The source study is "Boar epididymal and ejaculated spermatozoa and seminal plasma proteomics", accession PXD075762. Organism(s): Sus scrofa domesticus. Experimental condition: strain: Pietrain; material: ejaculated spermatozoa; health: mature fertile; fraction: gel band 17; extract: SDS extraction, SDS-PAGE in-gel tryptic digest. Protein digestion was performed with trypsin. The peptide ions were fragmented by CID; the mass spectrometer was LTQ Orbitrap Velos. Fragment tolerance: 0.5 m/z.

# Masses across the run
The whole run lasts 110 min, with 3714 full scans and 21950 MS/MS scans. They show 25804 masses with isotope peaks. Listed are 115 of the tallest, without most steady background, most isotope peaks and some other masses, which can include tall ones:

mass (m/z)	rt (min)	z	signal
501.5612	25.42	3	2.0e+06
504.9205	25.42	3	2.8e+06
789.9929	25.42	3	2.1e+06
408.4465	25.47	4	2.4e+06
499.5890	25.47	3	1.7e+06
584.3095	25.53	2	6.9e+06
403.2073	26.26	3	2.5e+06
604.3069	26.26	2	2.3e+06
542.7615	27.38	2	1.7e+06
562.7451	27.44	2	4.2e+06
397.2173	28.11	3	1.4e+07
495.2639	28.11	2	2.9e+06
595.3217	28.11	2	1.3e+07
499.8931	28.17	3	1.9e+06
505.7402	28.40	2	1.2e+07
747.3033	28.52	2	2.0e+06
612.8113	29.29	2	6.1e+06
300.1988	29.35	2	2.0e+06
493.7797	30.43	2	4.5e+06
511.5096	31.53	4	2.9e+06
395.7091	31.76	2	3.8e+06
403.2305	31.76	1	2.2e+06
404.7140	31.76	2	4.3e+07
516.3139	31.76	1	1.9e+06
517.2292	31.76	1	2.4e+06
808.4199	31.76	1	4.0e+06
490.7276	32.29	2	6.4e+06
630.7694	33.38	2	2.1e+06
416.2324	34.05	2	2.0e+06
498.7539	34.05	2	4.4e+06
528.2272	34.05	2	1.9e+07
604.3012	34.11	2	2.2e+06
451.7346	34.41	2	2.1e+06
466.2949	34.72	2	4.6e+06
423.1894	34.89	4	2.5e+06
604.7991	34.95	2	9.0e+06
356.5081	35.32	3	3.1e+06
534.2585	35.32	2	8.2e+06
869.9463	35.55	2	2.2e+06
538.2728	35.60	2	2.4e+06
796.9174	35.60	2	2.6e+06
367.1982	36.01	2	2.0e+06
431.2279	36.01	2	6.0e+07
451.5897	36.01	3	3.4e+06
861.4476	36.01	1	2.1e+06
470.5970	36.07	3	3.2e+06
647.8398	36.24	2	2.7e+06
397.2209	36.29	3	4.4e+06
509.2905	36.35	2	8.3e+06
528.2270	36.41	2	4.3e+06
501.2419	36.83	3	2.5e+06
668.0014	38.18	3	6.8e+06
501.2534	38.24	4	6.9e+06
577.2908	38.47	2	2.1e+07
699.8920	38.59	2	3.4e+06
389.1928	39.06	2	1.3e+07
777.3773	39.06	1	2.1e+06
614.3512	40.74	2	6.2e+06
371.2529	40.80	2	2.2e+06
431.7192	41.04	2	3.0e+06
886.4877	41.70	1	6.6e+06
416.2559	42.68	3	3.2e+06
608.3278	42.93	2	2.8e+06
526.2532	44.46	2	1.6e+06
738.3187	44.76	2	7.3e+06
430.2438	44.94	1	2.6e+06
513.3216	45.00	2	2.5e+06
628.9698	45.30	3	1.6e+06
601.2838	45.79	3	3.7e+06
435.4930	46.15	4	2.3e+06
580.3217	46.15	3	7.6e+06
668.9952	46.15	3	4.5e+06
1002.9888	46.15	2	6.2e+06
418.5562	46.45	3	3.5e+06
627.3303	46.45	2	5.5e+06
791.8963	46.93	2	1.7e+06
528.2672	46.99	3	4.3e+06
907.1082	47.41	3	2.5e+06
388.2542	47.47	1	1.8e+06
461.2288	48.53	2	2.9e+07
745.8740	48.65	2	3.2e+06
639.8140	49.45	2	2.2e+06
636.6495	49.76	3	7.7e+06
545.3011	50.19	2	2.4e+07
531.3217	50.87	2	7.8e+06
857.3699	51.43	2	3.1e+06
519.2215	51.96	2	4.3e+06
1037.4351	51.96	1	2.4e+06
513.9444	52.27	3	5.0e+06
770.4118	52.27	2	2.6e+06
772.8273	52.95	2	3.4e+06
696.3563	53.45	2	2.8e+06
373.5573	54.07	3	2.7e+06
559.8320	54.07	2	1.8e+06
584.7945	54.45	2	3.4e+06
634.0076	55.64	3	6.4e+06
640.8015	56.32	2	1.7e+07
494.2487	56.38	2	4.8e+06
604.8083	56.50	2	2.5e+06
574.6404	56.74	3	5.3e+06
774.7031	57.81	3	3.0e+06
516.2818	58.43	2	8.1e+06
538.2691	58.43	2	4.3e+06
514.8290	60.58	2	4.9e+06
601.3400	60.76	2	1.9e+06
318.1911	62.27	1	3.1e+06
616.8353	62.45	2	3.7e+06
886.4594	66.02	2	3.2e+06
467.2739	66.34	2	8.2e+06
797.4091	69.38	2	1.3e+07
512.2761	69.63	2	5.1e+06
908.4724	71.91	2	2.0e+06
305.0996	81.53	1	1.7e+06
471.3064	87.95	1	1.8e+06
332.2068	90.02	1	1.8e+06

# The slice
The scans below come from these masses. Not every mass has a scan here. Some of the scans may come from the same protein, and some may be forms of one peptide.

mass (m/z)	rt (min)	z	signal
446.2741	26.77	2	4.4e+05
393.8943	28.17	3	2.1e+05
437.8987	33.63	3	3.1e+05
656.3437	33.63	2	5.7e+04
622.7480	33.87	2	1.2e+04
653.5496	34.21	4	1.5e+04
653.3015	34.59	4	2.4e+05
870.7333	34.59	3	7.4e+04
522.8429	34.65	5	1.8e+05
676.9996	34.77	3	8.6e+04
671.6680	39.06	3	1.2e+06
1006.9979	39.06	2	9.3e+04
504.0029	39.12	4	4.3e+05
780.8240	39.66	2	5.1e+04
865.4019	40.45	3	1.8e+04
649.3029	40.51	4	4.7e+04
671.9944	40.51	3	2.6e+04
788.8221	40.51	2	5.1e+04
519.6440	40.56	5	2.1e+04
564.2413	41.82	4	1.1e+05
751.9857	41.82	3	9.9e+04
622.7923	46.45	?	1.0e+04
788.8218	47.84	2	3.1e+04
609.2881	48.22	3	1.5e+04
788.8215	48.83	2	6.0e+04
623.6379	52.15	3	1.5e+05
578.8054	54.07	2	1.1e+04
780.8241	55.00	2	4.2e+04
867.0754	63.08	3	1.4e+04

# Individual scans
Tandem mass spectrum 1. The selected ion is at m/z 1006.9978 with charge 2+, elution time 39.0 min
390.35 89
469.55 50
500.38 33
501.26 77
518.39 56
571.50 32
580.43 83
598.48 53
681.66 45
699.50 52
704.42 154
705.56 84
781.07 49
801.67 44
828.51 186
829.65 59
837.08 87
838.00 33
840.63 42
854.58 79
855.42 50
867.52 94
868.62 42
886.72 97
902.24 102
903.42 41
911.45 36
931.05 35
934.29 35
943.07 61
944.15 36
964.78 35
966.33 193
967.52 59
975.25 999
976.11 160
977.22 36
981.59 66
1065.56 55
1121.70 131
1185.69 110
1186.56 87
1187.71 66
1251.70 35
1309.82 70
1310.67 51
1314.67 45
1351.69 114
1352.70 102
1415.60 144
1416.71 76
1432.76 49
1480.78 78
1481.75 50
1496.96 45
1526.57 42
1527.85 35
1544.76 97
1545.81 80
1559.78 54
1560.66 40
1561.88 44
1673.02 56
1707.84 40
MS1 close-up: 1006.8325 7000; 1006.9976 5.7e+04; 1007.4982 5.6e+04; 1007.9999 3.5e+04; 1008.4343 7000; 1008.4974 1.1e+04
Explained peaks: 390.35 y3, 469.55 b4, 500.38 y4-18, 501.26 y4-17, 518.39 y4, 580.43 b5-18, 598.48 b5, 681.66 b6-18, 699.50 b6, 704.42 y5, 705.56 y5 isotope, 828.51 b7, 829.65 b7 isotope, 837.08 y13^2, 867.52 y6, 886.72 y14^2, 943.07 y15^2, 981.59 y7, 1185.69 y9, 1186.56 y9 isotope, 1309.82 b11, 1310.67 b11 isotope, 1314.67 y10, 1415.60 y11, 1416.71 y11 isotope, 1527.85 y12-17, 1544.76 y12, 1545.81 y12 isotope, 1673.02 y13
Best hit: KIVKETEGM(ox)NYWQGWK (0.99)
Protein: Lysozyme-like protein 1 (LOC100517051, A0A8D0UA14)

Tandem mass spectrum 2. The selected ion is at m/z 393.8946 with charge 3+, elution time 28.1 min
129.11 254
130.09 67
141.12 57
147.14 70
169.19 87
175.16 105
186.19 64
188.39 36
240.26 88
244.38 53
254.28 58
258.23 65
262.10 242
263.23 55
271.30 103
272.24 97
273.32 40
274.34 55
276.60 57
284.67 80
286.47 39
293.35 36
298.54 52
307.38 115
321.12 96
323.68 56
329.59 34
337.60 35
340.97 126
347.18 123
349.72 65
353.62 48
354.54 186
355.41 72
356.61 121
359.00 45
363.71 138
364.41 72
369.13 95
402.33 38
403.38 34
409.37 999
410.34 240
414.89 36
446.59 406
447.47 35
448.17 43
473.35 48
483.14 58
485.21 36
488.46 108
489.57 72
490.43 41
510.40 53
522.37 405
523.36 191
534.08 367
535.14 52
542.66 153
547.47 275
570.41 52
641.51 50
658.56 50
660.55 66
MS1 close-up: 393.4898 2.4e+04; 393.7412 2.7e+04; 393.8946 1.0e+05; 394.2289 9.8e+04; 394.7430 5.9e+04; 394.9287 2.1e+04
Explained peaks: 175.16 y1, 262.10 y2, 271.30 b2-18, 340.97 y8^3, 354.54 y5^2, 402.33 b3, 409.37 y3, 410.34 y3 isotope, 446.59 y7^2, 473.35 b4, 522.37 y4, 523.36 y4 isotope, 658.56 b5
Best hit: C(cam)KLAK(cam)IFSR (0.90)
Protein: Lysozyme-like protein 1 (LOC100517051, A0A8D0UA14)

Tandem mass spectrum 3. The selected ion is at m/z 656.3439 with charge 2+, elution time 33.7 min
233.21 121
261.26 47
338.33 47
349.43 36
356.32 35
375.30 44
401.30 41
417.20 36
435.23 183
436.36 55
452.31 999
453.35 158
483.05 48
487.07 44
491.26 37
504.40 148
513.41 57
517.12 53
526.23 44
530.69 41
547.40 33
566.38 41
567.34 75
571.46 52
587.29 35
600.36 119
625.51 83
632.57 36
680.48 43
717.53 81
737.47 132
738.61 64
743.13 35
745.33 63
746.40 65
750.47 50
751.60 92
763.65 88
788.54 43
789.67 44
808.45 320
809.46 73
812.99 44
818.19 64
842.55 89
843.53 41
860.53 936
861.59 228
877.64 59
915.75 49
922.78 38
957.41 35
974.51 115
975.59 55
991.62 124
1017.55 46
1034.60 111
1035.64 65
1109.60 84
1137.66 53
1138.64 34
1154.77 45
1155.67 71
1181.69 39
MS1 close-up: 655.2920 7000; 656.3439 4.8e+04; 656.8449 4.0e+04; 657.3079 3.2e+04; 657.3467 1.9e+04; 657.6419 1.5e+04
Explained peaks: 233.21 a2, 261.26 b2, 338.33 y2, 435.23 y3-17, 436.36 y3-17 isotope, 452.31 y3, 453.35 y3 isotope, 504.40 b4, 547.40 a5, 567.34 y4, 632.57 b6, 680.48 y5, 717.53 a7, 737.47 y6, 738.61 y6 isotope, 808.45 y7, 809.46 y7 isotope, 842.55 b8-18, 860.53 b8, 861.59 b8 isotope, 974.51 b9, 975.59 b9 isotope, 1034.60 y9-17, 1035.64 y9-17 isotope, 1109.60 a10, 1137.66 b10, 1138.64 b10 isotope, 1181.69 y10-17
Best hit: IFSRAGLDNYR (0.99)
Protein: Lysozyme-like protein 1 (LOC100517051, A0A8D0UA14)

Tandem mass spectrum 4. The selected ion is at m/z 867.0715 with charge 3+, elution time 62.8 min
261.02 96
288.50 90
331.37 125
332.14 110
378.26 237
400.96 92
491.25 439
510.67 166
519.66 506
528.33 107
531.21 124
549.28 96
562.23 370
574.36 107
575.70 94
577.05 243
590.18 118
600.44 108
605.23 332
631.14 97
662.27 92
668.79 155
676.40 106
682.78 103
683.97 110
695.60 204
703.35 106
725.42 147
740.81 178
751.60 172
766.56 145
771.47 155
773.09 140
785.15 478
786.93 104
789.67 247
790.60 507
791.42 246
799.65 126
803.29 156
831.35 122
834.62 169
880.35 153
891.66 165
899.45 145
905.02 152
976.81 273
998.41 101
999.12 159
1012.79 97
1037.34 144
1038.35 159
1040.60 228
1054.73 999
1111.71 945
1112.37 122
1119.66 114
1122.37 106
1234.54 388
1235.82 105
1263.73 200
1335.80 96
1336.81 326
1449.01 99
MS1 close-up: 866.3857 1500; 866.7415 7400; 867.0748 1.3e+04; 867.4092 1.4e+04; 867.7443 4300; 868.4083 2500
Explained peaks: -
Best hit: none found

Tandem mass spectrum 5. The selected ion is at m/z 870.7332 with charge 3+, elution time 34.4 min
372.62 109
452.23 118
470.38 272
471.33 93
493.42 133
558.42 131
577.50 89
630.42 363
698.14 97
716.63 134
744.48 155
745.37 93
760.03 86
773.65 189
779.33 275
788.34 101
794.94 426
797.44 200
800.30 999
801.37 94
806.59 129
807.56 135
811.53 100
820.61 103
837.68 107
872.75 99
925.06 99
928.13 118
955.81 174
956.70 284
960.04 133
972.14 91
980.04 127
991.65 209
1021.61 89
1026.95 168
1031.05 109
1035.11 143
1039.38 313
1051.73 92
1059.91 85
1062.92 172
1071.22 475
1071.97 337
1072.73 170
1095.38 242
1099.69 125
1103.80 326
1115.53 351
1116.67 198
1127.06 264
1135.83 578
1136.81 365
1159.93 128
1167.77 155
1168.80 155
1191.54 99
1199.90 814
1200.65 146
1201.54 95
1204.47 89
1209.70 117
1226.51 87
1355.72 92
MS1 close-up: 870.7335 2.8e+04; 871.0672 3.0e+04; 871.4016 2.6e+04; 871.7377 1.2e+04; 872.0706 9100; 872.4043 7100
Explained peaks: 470.38 b4, 471.33 b4 isotope, 493.42 y4, 558.42 y9^2, 630.42 y5, 744.48 y6, 745.37 y6 isotope, 800.30 y19^3, 925.06 b15-18^2, 1059.91 b17^2, 1071.22 y17^2, 1115.53 y9, 1116.67 y9 isotope, 1135.83 y18^2, 1199.90 y19^2, 1204.47 b19^2
Best hit: IVKETEGM(ox)NYWQGWKNHC(cam)EGK (0.98)
Protein: Lysozyme-like protein 1 (LOC100517051, A0A8D0UA14)

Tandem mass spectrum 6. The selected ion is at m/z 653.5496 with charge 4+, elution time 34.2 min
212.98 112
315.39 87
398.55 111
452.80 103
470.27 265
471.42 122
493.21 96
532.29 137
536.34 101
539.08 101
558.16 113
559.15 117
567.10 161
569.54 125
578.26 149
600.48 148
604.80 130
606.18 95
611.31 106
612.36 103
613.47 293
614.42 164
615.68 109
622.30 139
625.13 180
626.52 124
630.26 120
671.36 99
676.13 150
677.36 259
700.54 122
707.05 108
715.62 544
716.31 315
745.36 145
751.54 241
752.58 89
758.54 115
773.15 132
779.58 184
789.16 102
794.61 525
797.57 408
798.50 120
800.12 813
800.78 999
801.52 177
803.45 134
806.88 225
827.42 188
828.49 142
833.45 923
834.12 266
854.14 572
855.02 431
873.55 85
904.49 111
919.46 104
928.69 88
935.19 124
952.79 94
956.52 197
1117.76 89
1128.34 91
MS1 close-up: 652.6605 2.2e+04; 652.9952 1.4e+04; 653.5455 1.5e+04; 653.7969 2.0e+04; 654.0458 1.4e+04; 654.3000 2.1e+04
Relative to scan 5, the neutral mass is about 0.99 Da heavier. The peaks in common include scan 5's b4, y4, y5 and y19^3.
Explained peaks: 212.98 b2, 452.80 b8^2, 470.27 b4, 493.21 y4, 630.26 y5, 700.54 b6, 715.62 y11^2, 745.36 y6, 797.57 y12^2, 800.78 y19^3, 833.45 y20^3, 854.14 y13^2, 873.55 y7, 904.49 b8, 956.52 y15^2
Best hit: IVKETEGM(ox)NYWQGWKN(deam)HC(cam)EGK (0.90)
Protein: Lysozyme-like protein 1 (LOC100517051, A0A8D0UA14)

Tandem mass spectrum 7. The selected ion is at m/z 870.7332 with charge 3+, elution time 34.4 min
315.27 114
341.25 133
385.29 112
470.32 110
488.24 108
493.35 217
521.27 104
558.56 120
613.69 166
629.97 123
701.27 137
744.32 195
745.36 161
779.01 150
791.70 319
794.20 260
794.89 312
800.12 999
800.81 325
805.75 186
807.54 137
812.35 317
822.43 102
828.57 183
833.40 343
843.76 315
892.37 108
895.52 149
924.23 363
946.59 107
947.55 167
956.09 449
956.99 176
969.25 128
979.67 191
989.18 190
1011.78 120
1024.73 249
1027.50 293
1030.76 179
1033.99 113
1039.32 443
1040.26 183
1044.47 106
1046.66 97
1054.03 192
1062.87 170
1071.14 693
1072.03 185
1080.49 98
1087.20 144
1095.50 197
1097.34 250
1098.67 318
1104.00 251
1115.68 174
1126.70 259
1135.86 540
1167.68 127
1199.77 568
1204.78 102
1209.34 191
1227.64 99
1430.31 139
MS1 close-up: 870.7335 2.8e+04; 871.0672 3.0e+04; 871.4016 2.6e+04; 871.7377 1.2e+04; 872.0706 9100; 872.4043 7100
Same precursor as scan 5 and at about the same time. Shared peaks include that scan's b4, y4, y6, y9, y17^2, y18^2, y19^2 and y19^3.
Explained peaks: 315.27 y3-18, 341.25 b3, 470.32 b4, 493.35 y4, 744.32 y6, 800.12 y19^3, 833.40 y20^3, 956.09 y15^2, 1071.14 y17^2, 1115.68 y9, 1135.86 y18^2, 1199.77 y19^2
Best hit: IVKETEGM(ox)NYWQGWKNHC(cam)EGK (0.90)
Protein: Lysozyme-like protein 1 (LOC100517051, A0A8D0UA14)

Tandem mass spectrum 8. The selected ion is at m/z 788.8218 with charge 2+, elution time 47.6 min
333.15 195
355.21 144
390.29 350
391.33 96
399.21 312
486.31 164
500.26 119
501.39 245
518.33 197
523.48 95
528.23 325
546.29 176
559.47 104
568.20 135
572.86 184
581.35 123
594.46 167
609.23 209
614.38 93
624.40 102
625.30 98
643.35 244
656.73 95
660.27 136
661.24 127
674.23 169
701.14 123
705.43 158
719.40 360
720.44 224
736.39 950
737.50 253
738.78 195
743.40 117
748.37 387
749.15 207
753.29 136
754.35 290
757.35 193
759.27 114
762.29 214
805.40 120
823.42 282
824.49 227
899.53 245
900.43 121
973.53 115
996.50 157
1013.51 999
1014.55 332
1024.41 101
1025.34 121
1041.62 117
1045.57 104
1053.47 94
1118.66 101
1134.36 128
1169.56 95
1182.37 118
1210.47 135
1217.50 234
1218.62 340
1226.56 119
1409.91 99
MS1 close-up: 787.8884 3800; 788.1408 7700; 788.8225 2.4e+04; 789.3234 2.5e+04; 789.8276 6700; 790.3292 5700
Explained peaks: 333.15 y2, 390.29 y3, 391.33 y3 isotope, 399.21 b4-18, 500.26 y4-18, 518.33 y4, 546.29 b5-18, 660.27 b6-18, 719.40 y5-17, 736.39 y5, 737.50 y5 isotope, 823.42 b7-18, 899.53 y6, 900.43 y6 isotope, 996.50 y7-17, 1013.51 y7, 1014.55 y7 isotope, 1169.56 b9-18, 1217.50 y9, 1226.56 b10-18
Best hit: ETEGM(ox)NYW(diox)QGWK (0.90)
Protein: Lysozyme-like protein 1 (LOC100517051, A0A8D0UA14)

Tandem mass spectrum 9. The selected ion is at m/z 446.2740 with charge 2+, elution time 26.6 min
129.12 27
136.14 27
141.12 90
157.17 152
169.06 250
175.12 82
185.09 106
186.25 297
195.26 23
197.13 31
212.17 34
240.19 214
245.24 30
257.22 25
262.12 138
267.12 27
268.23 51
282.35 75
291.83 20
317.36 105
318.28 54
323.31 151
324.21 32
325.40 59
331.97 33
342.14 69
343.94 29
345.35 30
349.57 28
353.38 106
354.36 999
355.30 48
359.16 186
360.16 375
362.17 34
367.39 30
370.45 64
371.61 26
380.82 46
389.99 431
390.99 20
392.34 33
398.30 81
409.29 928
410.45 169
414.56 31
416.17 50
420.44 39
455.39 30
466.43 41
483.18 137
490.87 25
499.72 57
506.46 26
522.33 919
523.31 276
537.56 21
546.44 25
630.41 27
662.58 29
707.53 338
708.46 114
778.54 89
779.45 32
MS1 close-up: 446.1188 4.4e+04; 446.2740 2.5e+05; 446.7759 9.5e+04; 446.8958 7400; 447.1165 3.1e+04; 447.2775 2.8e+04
Against scan 2, the neutral mass is about 288.13 Da lighter. Shared peaks include that scan's y1, y2, y3, y4 and y5^2. Shifted by that mass: that scan's b4 to 185.09 (b2 here), b5 to 370.45 (b3 here).
Explained peaks: 157.17 a2 or y1-18, 175.12 y1, 185.09 b2, 262.12 y2, 353.38 b3-17, 354.36 y5^2, 370.45 b3, 389.99 y6^2, 409.29 y3, 410.45 y3 isotope, 483.18 b4, 522.33 y4, 523.31 y4 isotope, 630.41 b5, 707.53 y5, 708.46 y5 isotope, 778.54 y6, 779.45 y6 isotope
Best hit: LAK(cam)IFSR (0.90)
Protein: Lysozyme-like protein 1 (LOC100517051, A0A8D0UA14)

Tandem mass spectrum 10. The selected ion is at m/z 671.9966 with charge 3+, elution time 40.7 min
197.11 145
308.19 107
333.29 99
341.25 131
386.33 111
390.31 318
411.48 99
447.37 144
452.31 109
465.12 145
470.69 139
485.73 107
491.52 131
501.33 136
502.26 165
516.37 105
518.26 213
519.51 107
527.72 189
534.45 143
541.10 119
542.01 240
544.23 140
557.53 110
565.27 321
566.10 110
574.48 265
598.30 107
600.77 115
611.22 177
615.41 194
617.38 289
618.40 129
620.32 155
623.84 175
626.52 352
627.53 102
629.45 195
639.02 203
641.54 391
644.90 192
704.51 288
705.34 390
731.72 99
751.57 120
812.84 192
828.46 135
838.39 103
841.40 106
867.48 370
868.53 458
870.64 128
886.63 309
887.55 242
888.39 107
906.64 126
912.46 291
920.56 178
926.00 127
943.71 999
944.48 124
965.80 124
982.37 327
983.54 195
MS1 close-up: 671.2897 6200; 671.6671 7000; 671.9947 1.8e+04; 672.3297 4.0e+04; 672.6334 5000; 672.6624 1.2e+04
Compared with scan 1, this peptide measures about 0.99 Da heavier. Shared peaks include scan 1's b5, b7, y3, y4, y5, y6 and y14^2.
Explained peaks: 333.29 y2, 341.25 b3, 390.31 y3, 501.33 y4-17, 518.26 y4, 565.27 y8^2, 574.48 b10^2, 598.30 b5, 704.51 y5, 812.84 b13^2, 828.46 b7, 841.40 b14^2, 867.48 y6, 886.63 y14^2, 943.71 y15^2, 982.37 y7, 983.54 y7 isotope
Best hit: KIVKETEGM(ox)N(deam)YWQGWK (0.75); alternatively KIVKETEGM(ox)NYWQ(deam)GWK (0.20)
Protein: Lysozyme-like protein 1 (LOC100517051, A0A8D0UA14)

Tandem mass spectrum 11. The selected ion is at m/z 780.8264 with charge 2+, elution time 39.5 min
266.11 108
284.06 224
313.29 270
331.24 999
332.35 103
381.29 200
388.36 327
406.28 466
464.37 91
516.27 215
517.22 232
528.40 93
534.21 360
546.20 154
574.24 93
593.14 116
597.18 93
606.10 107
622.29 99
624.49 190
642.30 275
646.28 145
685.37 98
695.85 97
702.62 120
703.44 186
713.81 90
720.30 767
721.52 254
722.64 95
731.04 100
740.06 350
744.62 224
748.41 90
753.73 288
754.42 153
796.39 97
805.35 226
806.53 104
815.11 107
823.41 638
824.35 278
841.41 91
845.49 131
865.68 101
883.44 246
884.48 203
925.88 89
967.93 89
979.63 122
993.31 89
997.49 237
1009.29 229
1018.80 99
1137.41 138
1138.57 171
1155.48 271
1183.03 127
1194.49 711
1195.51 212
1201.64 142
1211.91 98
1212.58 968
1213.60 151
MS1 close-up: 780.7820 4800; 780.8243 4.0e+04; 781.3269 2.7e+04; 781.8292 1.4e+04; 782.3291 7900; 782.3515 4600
Relative to scan 8, this peptide measures about 15.99 Da lighter. Moved by the same mass: scan 8's y5 to 720.30, y6 to 883.44, y7 to 997.49, y9 to 1201.64.
Explained peaks: 331.24 y2-18, 388.36 y3-18, 406.28 y3, 516.27 y4-18, 534.21 y4, 546.20 b5-18, 720.30 y5, 823.41 b7-18, 841.41 b7, 883.44 y6, 997.49 y7, 1137.41 b9-18, 1155.48 b9, 1194.49 b10-18, 1201.64 y9, 1212.58 b10, 1213.60 b10 isotope
Best hit: ETEGM(ox)NYWQGW(ox)K (0.55)
Protein: Lysozyme-like protein 1 (LOC100517051, A0A8D0UA14), if the peptide is right

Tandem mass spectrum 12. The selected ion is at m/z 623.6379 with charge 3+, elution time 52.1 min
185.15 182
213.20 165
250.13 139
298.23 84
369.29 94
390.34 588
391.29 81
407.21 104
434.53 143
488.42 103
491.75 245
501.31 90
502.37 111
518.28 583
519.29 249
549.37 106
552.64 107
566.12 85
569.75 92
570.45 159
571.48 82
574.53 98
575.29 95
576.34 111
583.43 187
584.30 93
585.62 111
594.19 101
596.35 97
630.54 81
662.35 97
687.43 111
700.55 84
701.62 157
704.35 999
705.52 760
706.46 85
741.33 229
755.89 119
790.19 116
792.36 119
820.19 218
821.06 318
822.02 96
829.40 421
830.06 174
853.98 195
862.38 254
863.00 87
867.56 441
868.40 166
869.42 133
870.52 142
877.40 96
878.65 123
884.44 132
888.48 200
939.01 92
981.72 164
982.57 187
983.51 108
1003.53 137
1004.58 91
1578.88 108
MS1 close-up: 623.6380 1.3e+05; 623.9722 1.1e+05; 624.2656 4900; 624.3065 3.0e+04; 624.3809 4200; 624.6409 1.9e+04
Relative to scan 1, this peptide measures about 144.09 Da lighter. Shared peaks include that scan's y3, y4, y5 and y6.
Explained peaks: 185.15 a2, 213.20 b2, 390.34 y3, 391.29 y3 isotope, 434.53 y6^2, 501.31 y4-17, 518.28 y4, 519.29 y4 isotope, 574.53 b10-18^2, 583.43 b10^2, 585.62 y9^2, 700.55 y11^2 or b6, 704.35 y5, 755.89 y12-18^2, 862.38 b14^2, 867.56 y6, 868.40 y6 isotope, 870.52 b8-18, 878.65 y14^2, 888.48 b8
Best hit: IVKETEGMNYWQGWK (0.99)
Protein: Lysozyme-like protein 1 (LOC100517051, A0A8D0UA14)

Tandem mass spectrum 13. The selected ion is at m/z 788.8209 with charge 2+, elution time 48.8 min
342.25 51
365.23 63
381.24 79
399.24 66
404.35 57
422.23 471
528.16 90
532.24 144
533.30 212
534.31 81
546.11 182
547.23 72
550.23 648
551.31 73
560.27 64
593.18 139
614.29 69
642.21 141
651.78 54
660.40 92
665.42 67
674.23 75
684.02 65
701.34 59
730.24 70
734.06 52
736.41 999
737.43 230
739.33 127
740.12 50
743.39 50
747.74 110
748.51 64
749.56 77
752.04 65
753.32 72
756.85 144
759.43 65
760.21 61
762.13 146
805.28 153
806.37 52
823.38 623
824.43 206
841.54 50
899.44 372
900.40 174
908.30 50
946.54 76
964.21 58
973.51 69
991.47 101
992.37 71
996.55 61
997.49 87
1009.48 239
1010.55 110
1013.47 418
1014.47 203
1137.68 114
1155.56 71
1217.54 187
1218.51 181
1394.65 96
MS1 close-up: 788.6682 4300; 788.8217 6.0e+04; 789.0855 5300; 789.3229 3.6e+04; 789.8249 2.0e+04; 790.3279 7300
Same precursor as scan 8. A modification may sit on another residue here, which would move the fragments between the two sites. Shared peaks include that scan's y5, y6, y7 and y9.
Explained peaks: 342.25 b3-18, 365.23 y2, 399.24 b4-18, 422.23 y3, 532.24 y4-18, 533.30 y4-17, 534.31 y4-17 isotope, 546.11 b5-18, 550.23 y4, 551.31 y4 isotope, 736.41 y5, 737.43 y5 isotope, 823.38 b7-18, 824.43 b7-18 isotope, 899.44 y6, 900.40 y6 isotope, 996.55 y7-17, 1009.48 b8-18, 1010.55 b8-18 isotope, 1013.47 y7, 1014.47 y7 isotope, 1155.56 b9, 1217.54 y9, 1218.51 y9 isotope
Best hit: ETEGM(ox)NYWQGW(diox)K (0.90)
Protein: Lysozyme-like protein 1 (LOC100517051, A0A8D0UA14)

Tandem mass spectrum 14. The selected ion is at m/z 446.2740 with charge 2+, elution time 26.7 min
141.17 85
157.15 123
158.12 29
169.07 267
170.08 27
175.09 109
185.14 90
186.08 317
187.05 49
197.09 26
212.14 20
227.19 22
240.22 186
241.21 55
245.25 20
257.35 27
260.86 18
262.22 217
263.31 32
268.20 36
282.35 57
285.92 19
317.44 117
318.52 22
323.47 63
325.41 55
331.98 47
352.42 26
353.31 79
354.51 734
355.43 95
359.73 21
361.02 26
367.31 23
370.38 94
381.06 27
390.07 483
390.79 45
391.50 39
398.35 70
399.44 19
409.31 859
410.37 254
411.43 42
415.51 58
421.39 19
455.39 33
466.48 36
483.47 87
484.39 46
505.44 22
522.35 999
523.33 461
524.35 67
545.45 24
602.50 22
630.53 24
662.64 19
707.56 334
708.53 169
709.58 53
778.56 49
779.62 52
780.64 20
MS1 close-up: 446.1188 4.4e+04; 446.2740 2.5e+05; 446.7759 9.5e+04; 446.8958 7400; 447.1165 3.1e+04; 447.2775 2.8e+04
The same precursor as scan 9 and at about the same time. Recurring here: that scan's y1, y2, y3, y4, y5, y5^2, y6 and y6^2.
Explained peaks: 157.15 a2 or y1-18, 175.09 y1, 185.14 b2, 262.22 y2, 352.42 b3-18, 353.31 b3-17, 354.51 y5^2, 370.38 b3, 390.07 y6^2, 409.31 y3, 410.37 y3 isotope, 466.48 b4-17, 483.47 b4, 505.44 y4-17, 522.35 y4, 523.33 y4 isotope, 630.53 b5, 707.56 y5, 708.53 y5 isotope, 778.56 y6
Best hit: LAK(cam)IFSR (0.90)
Protein: Lysozyme-like protein 1 (LOC100517051, A0A8D0UA14)

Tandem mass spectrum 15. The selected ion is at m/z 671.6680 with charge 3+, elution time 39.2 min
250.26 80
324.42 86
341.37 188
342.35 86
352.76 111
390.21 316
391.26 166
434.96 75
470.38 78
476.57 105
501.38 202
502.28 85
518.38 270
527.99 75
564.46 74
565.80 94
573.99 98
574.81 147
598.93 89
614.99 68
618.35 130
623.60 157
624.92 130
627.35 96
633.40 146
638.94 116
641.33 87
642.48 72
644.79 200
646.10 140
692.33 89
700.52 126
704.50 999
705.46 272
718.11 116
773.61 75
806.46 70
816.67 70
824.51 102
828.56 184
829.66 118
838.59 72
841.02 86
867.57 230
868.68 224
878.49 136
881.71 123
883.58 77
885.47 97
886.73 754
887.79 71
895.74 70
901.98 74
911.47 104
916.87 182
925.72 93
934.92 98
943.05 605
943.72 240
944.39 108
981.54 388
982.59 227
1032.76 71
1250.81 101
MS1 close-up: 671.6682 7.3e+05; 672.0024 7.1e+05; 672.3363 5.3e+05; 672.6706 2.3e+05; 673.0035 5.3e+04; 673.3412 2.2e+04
Same neutral mass as scan 1, at another charge and at about the same time. Shared peaks include that scan's b7, y3, y4, y5, y7, y14^2 and y15^2.
Explained peaks: 341.37 b3, 352.76 y5^2, 390.21 y3, 501.38 y4-17, 502.28 y4-17 isotope, 518.38 y4, 573.99 b10^2, 704.50 y5, 705.46 y5 isotope, 828.56 b7, 829.66 b7 isotope, 841.02 b14^2, 867.57 y6 or b8-18, 885.47 b8, 886.73 y14^2, 943.05 y15^2, 981.54 y7, 982.59 y7 isotope, 1032.76 b9
Best hit: KIVKETEGM(ox)NYWQGWK (0.99)
Protein: Lysozyme-like protein 1 (LOC100517051, A0A8D0UA14)

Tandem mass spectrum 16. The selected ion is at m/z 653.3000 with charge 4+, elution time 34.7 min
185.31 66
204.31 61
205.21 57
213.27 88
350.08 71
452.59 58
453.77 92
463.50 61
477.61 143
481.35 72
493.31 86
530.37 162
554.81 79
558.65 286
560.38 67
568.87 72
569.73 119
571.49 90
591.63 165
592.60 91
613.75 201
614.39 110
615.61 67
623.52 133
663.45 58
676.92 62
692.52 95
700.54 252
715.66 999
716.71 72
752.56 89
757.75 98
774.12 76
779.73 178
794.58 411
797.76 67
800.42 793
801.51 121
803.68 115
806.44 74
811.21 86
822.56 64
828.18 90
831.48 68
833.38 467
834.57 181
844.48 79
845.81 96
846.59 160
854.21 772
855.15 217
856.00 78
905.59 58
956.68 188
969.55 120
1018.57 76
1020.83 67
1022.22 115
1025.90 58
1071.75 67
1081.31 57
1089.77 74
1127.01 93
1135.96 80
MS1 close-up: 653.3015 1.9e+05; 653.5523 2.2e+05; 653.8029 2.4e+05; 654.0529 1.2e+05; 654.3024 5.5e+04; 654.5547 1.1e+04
The same neutral mass as scan 5, at another charge and at about the same time. Recurring here: that scan's y4, y18^2 and y19^3.
Explained peaks: 185.31 a2, 204.31 y2, 213.27 b2, 477.61 y11^3, 493.31 y4, 569.73 y13^3, 571.49 b5, 591.63 b10^2, 700.54 b6, 715.66 y11^2, 800.42 y19^3, 833.38 y20^3, 854.21 y13^2, 1018.57 b9, 1135.96 y18^2
Best hit: IVKETEGM(ox)NYWQGWKNHC(cam)EGK (0.99)
Protein: Lysozyme-like protein 1 (LOC100517051, A0A8D0UA14)

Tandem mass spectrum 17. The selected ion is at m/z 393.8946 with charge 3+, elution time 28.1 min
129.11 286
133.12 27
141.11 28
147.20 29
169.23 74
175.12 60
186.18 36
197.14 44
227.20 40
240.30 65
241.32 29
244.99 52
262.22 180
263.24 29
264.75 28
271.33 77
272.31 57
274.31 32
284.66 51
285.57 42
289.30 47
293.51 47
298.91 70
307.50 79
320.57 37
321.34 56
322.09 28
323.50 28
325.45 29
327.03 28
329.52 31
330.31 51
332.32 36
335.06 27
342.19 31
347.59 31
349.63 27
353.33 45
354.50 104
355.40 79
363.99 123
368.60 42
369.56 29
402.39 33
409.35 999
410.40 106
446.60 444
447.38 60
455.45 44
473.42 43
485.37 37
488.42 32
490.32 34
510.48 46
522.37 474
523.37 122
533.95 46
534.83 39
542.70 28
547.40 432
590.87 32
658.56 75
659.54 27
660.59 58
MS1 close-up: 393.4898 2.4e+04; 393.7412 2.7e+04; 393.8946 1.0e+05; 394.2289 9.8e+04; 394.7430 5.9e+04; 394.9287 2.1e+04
Same precursor as scan 2 and at about the same time. Recurring here: that scan's b4, b5, y1, y2, y3, y4, y5^2 and y7^2.
Explained peaks: 175.12 y1, 262.22 y2, 289.30 b2, 354.50 y5^2, 402.39 b3, 409.35 y3, 410.40 y3 isotope, 446.60 y7^2, 473.42 b4, 522.37 y4, 523.37 y4 isotope, 658.56 b5, 659.54 b5 isotope
Best hit: C(cam)KLAK(cam)IFSR (0.90)
Protein: Lysozyme-like protein 1 (LOC100517051, A0A8D0UA14)

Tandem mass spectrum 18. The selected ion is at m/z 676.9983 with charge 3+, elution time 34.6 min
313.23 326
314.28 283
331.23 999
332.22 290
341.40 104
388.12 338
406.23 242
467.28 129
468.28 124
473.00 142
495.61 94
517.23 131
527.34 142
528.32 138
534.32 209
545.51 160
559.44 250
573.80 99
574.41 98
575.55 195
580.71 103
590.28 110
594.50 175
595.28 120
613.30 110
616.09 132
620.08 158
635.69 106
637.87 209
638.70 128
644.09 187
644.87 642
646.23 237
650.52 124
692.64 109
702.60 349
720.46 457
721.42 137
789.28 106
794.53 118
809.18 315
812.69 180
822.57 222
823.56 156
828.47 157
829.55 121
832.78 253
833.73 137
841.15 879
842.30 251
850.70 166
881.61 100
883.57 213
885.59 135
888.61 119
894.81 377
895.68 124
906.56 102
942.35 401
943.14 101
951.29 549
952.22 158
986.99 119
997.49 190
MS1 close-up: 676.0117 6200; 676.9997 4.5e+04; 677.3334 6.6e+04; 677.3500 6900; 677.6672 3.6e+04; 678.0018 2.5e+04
Compared with scan 15, the neutral mass is about 15.99 Da heavier. The peaks in common include scan 15's b7, b8, b10^2 and b14^2. Moved by the same mass, divided by the ion's charge: that scan's y3 to 406.23, y4 to 534.32, y5 to 720.46, y7 to 997.49, y14^2 to 894.81.
Explained peaks: 313.23 a3, 331.23 y2-18, 406.23 y3, 534.32 y4, 573.80 b10^2, 720.46 y5, 721.42 y5 isotope, 812.69 b13^2, 828.47 b7, 841.15 b14^2, 883.57 y6, 885.59 b8, 894.81 y14^2, 942.35 b15^2, 951.29 y15^2, 997.49 y7
Best hit: KIVKETEGM(ox)NYWQGW(ox)K (0.75)
Protein: Lysozyme-like protein 1 (LOC100517051, A0A8D0UA14), if the peptide is right

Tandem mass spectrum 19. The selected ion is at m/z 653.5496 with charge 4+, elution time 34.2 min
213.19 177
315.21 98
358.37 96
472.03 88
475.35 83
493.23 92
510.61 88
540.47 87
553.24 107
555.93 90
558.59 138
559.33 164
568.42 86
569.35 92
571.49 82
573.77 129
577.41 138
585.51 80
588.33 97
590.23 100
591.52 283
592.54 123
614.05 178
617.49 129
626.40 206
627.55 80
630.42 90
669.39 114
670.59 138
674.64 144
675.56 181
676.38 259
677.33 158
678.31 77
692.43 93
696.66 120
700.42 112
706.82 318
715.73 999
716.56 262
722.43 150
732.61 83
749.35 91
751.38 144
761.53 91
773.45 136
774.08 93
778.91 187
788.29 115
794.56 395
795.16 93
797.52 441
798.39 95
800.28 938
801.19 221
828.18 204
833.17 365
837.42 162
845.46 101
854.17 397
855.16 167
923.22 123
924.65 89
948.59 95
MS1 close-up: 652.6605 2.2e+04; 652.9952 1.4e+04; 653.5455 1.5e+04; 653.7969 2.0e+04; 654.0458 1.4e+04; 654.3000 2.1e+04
The same precursor as scan 6 and at about the same time. The peaks in common include scan 6's b2, b6, y4, y5, y11^2, y12^2, y13^2 and y19^3.
Explained peaks: 213.19 b2, 315.21 y3-18, 493.23 y4, 571.49 b5, 591.52 b10^2, 630.42 y5, 700.42 b6, 706.82 y11-18^2 or b17^3, 715.73 y11^2, 797.52 y12^2, 800.28 y19^3, 854.17 y13^2
Best hit: IVKETEGM(ox)NYWQGWKN(deam)HC(cam)EGK (0.70); alternatively IVKETEGM(ox)NYWQ(deam)GWKNHC(cam)EGK (0.20)
Protein: Lysozyme-like protein 1 (LOC100517051, A0A8D0UA14)

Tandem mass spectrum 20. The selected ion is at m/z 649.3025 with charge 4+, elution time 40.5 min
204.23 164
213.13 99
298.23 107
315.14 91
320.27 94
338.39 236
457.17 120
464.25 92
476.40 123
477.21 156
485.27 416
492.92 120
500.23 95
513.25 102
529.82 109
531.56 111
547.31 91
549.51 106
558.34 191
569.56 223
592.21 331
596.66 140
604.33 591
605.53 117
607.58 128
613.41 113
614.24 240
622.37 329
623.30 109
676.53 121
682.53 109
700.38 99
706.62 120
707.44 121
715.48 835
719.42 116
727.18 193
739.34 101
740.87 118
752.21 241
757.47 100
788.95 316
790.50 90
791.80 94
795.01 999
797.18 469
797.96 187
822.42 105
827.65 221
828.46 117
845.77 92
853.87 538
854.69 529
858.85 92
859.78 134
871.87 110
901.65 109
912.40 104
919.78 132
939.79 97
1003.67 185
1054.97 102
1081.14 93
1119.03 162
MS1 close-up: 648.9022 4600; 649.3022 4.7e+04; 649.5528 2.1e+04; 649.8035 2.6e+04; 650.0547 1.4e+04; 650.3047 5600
Compared with scan 16, the neutral mass is about 15.99 Da lighter. Recurring here: scan 16's b2, b6, y2, y11^2 and y13^2. Shifted by that mass, divided by the ion's charge: that scan's y19^3 to 795.01.
Explained peaks: 204.23 y2, 213.13 b2, 315.14 y3-18, 529.82 y8^2, 558.34 y9^2, 622.37 y10^2, 676.53 b11^2, 700.38 b6, 715.48 y11^2, 739.34 b7-18, 752.21 y18^3, 757.47 b7, 795.01 y19^3, 797.18 y12^2, 853.87 y13^2, 919.78 y14^2
Best hit: IVKETEGMNYWQGWKNHC(cam)EGK (0.99)
Protein: Lysozyme-like protein 1 (LOC100517051, A0A8D0UA14)

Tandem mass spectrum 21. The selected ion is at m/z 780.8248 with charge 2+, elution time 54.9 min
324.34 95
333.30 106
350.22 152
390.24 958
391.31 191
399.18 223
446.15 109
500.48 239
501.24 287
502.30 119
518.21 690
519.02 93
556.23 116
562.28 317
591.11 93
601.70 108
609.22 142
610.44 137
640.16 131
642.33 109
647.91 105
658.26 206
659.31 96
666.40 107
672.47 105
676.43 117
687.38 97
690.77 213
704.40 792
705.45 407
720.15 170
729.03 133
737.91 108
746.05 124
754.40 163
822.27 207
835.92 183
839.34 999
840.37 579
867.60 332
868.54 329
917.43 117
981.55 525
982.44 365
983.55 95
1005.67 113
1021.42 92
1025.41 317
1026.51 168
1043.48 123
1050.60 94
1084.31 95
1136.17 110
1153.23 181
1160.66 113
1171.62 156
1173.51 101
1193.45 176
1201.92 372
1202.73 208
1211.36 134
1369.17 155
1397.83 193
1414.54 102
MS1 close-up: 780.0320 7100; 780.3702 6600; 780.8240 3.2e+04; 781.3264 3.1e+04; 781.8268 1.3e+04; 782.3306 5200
Relative to scan 8, the neutral mass is about 15.99 Da lighter. The peaks in common include scan 8's y2, y3 and y4.
Explained peaks: 333.30 y2, 390.24 y3, 391.31 y3 isotope, 399.18 b4-18, 501.24 y4-17, 502.30 y4-17 isotope, 518.21 y4, 519.02 y4 isotope, 562.28 b5-18, 676.43 b6-18, 687.38 y5-17, 704.40 y5, 705.45 y5 isotope, 839.34 b7-18, 840.37 b7-18 isotope, 867.60 y6, 981.55 y7, 982.44 y7 isotope, 1025.41 b8-18, 1026.51 b8-18 isotope, 1043.48 b8, 1171.62 b9, 1414.54 b11
Best hit: ETEGM(diox)NYWQGWK (0.90)
Protein: Lysozyme-like protein 1 (LOC100517051, A0A8D0UA14)

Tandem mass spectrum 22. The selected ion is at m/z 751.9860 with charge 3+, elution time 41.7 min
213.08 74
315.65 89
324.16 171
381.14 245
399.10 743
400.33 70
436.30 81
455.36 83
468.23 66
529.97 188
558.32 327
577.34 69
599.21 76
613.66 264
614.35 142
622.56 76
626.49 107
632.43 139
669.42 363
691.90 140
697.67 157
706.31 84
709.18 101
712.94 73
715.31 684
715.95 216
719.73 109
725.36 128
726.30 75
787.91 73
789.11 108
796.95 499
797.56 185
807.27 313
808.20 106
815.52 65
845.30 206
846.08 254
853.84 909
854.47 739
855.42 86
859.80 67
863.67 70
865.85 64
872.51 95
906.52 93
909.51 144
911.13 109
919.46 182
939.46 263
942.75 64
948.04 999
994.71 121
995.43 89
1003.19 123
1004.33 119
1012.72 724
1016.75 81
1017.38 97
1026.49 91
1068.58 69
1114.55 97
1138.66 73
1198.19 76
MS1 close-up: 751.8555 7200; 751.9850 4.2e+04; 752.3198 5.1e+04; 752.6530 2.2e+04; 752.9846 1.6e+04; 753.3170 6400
Against scan 20, this peptide measures about 340.24 Da lighter. The peaks in common include that scan's y8^2, y9^2, y10^2, y11^2, y12^2, y13^2 and y14^2.
Explained peaks: 213.08 b2-18, 315.65 y5^2, 399.10 b4-18, 529.97 y8^2, 558.32 y9^2, 622.56 y10^2, 632.43 y15^3, 691.90 b11^2, 709.18 y17^3, 715.31 y11^2, 787.91 y12-18^2, 796.95 y12^2, 807.27 b7-18, 808.20 b7-18 isotope, 853.84 y13^2, 872.51 y7 or b14-18^2, 919.46 y14^2, 948.04 y15^2, 1012.72 y16^2
Best hit: ETEGMNYWQGWKNHC(cam)EGK (0.99)
Protein: Lysozyme-like protein 1 (LOC100517051, A0A8D0UA14)

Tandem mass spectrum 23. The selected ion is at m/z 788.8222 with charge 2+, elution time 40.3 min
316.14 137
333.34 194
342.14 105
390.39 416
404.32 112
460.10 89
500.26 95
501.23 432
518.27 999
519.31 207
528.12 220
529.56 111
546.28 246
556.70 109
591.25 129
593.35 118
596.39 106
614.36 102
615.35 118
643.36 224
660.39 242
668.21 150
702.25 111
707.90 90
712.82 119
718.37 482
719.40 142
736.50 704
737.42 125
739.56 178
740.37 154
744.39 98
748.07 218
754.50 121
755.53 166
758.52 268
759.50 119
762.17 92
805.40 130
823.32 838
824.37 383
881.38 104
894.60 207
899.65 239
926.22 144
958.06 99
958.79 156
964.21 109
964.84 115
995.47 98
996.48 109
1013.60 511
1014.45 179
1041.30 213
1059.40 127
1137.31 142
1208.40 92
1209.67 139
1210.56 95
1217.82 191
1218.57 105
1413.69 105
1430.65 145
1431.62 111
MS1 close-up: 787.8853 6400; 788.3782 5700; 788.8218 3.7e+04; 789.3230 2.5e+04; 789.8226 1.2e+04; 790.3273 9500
The same precursor as scan 8, but 7 min earlier. Shared peaks include scan 8's y2, y3, y4, y5, y6 and y7.
Explained peaks: 333.34 y2, 390.39 y3, 518.27 y4, 519.31 y4 isotope, 546.28 b5-18, 660.39 b6-18, 718.37 y5-18, 719.40 y5-18 isotope, 736.50 y5, 737.42 y5 isotope, 899.65 y6, 1013.60 y7, 1014.45 y7 isotope, 1059.40 b8, 1413.69 b11-17, 1430.65 b11, 1431.62 b11 isotope
Best hit: ETEGM(ox)NYW(diox)QGWK (0.90)
Protein: Lysozyme-like protein 1 (LOC100517051, A0A8D0UA14)

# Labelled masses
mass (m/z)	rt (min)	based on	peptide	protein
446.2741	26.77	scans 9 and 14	LAK(cam)IFSR	Lysozyme-like protein 1 (A0A8D0UA14)
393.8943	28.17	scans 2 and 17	C(cam)KLAK(cam)IFSR	Lysozyme-like protein 1 (A0A8D0UA14)
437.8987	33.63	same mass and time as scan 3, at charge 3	IFSRAGLDNYR	Lysozyme-like protein 1 (A0A8D0UA14)
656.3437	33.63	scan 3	IFSRAGLDNYR	Lysozyme-like protein 1 (A0A8D0UA14)
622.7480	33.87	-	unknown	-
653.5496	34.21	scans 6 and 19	IVKETEGM(ox)NYWQGWKN(deam)HC(cam)EGK	Lysozyme-like protein 1 (A0A8D0UA14)
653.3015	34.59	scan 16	IVKETEGM(ox)NYWQGWKNHC(cam)EGK	Lysozyme-like protein 1 (A0A8D0UA14)
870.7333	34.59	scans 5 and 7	IVKETEGM(ox)NYWQGWKNHC(cam)EGK	Lysozyme-like protein 1 (A0A8D0UA14)
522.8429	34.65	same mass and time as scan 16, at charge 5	IVKETEGM(ox)NYWQGWKNHC(cam)EGK	Lysozyme-like protein 1 (A0A8D0UA14)
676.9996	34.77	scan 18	KIVKETEGM(ox)NYWQGW(ox)K (uncertain)	Lysozyme-like protein 1 (A0A8D0UA14), if the peptide is right
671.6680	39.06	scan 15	KIVKETEGM(ox)NYWQGWK	Lysozyme-like protein 1 (A0A8D0UA14)
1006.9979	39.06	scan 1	KIVKETEGM(ox)NYWQGWK	Lysozyme-like protein 1 (A0A8D0UA14)
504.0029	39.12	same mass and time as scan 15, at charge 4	KIVKETEGM(ox)NYWQGWK	Lysozyme-like protein 1 (A0A8D0UA14)
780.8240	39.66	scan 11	ETEGM(ox)NYWQGW(ox)K (uncertain)	Lysozyme-like protein 1 (A0A8D0UA14), if the peptide is right
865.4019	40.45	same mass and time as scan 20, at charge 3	IVKETEGMNYWQGWKNHC(cam)EGK	Lysozyme-like protein 1 (A0A8D0UA14)
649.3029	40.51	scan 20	IVKETEGMNYWQGWKNHC(cam)EGK	Lysozyme-like protein 1 (A0A8D0UA14)
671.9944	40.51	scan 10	KIVKETEGM(ox)N(deam)YWQGWK (site uncertain)	Lysozyme-like protein 1 (A0A8D0UA14)
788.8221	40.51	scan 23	ETEGM(ox)NYW(diox)QGWK	Lysozyme-like protein 1 (A0A8D0UA14)
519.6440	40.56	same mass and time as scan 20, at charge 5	IVKETEGMNYWQGWKNHC(cam)EGK	Lysozyme-like protein 1 (A0A8D0UA14)
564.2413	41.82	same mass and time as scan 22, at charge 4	ETEGMNYWQGWKNHC(cam)EGK	Lysozyme-like protein 1 (A0A8D0UA14)
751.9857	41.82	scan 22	ETEGMNYWQGWKNHC(cam)EGK	Lysozyme-like protein 1 (A0A8D0UA14)
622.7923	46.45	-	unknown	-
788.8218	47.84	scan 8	ETEGM(ox)NYW(diox)QGWK	Lysozyme-like protein 1 (A0A8D0UA14)
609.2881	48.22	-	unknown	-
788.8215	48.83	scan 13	ETEGM(ox)NYWQGW(diox)K	Lysozyme-like protein 1 (A0A8D0UA14)
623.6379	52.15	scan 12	IVKETEGMNYWQGWK	Lysozyme-like protein 1 (A0A8D0UA14)
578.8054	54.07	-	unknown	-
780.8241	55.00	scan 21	ETEGM(diox)NYWQGWK	Lysozyme-like protein 1 (A0A8D0UA14)
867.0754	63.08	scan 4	unknown	-

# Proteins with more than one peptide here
- Scans 1, 2, 3, 5, 6, 7, 8, 9, 10, 12, 13, 14, 15, 16, 17, 19, 20, 21, 22 and 23: 8 peptides of Lysozyme-like protein 1 (LOC100517051, A0A8D0UA14). These scans cover residues 25-40 and 115-136 of its 148 residues. Scans 11 and 18 may belong here too.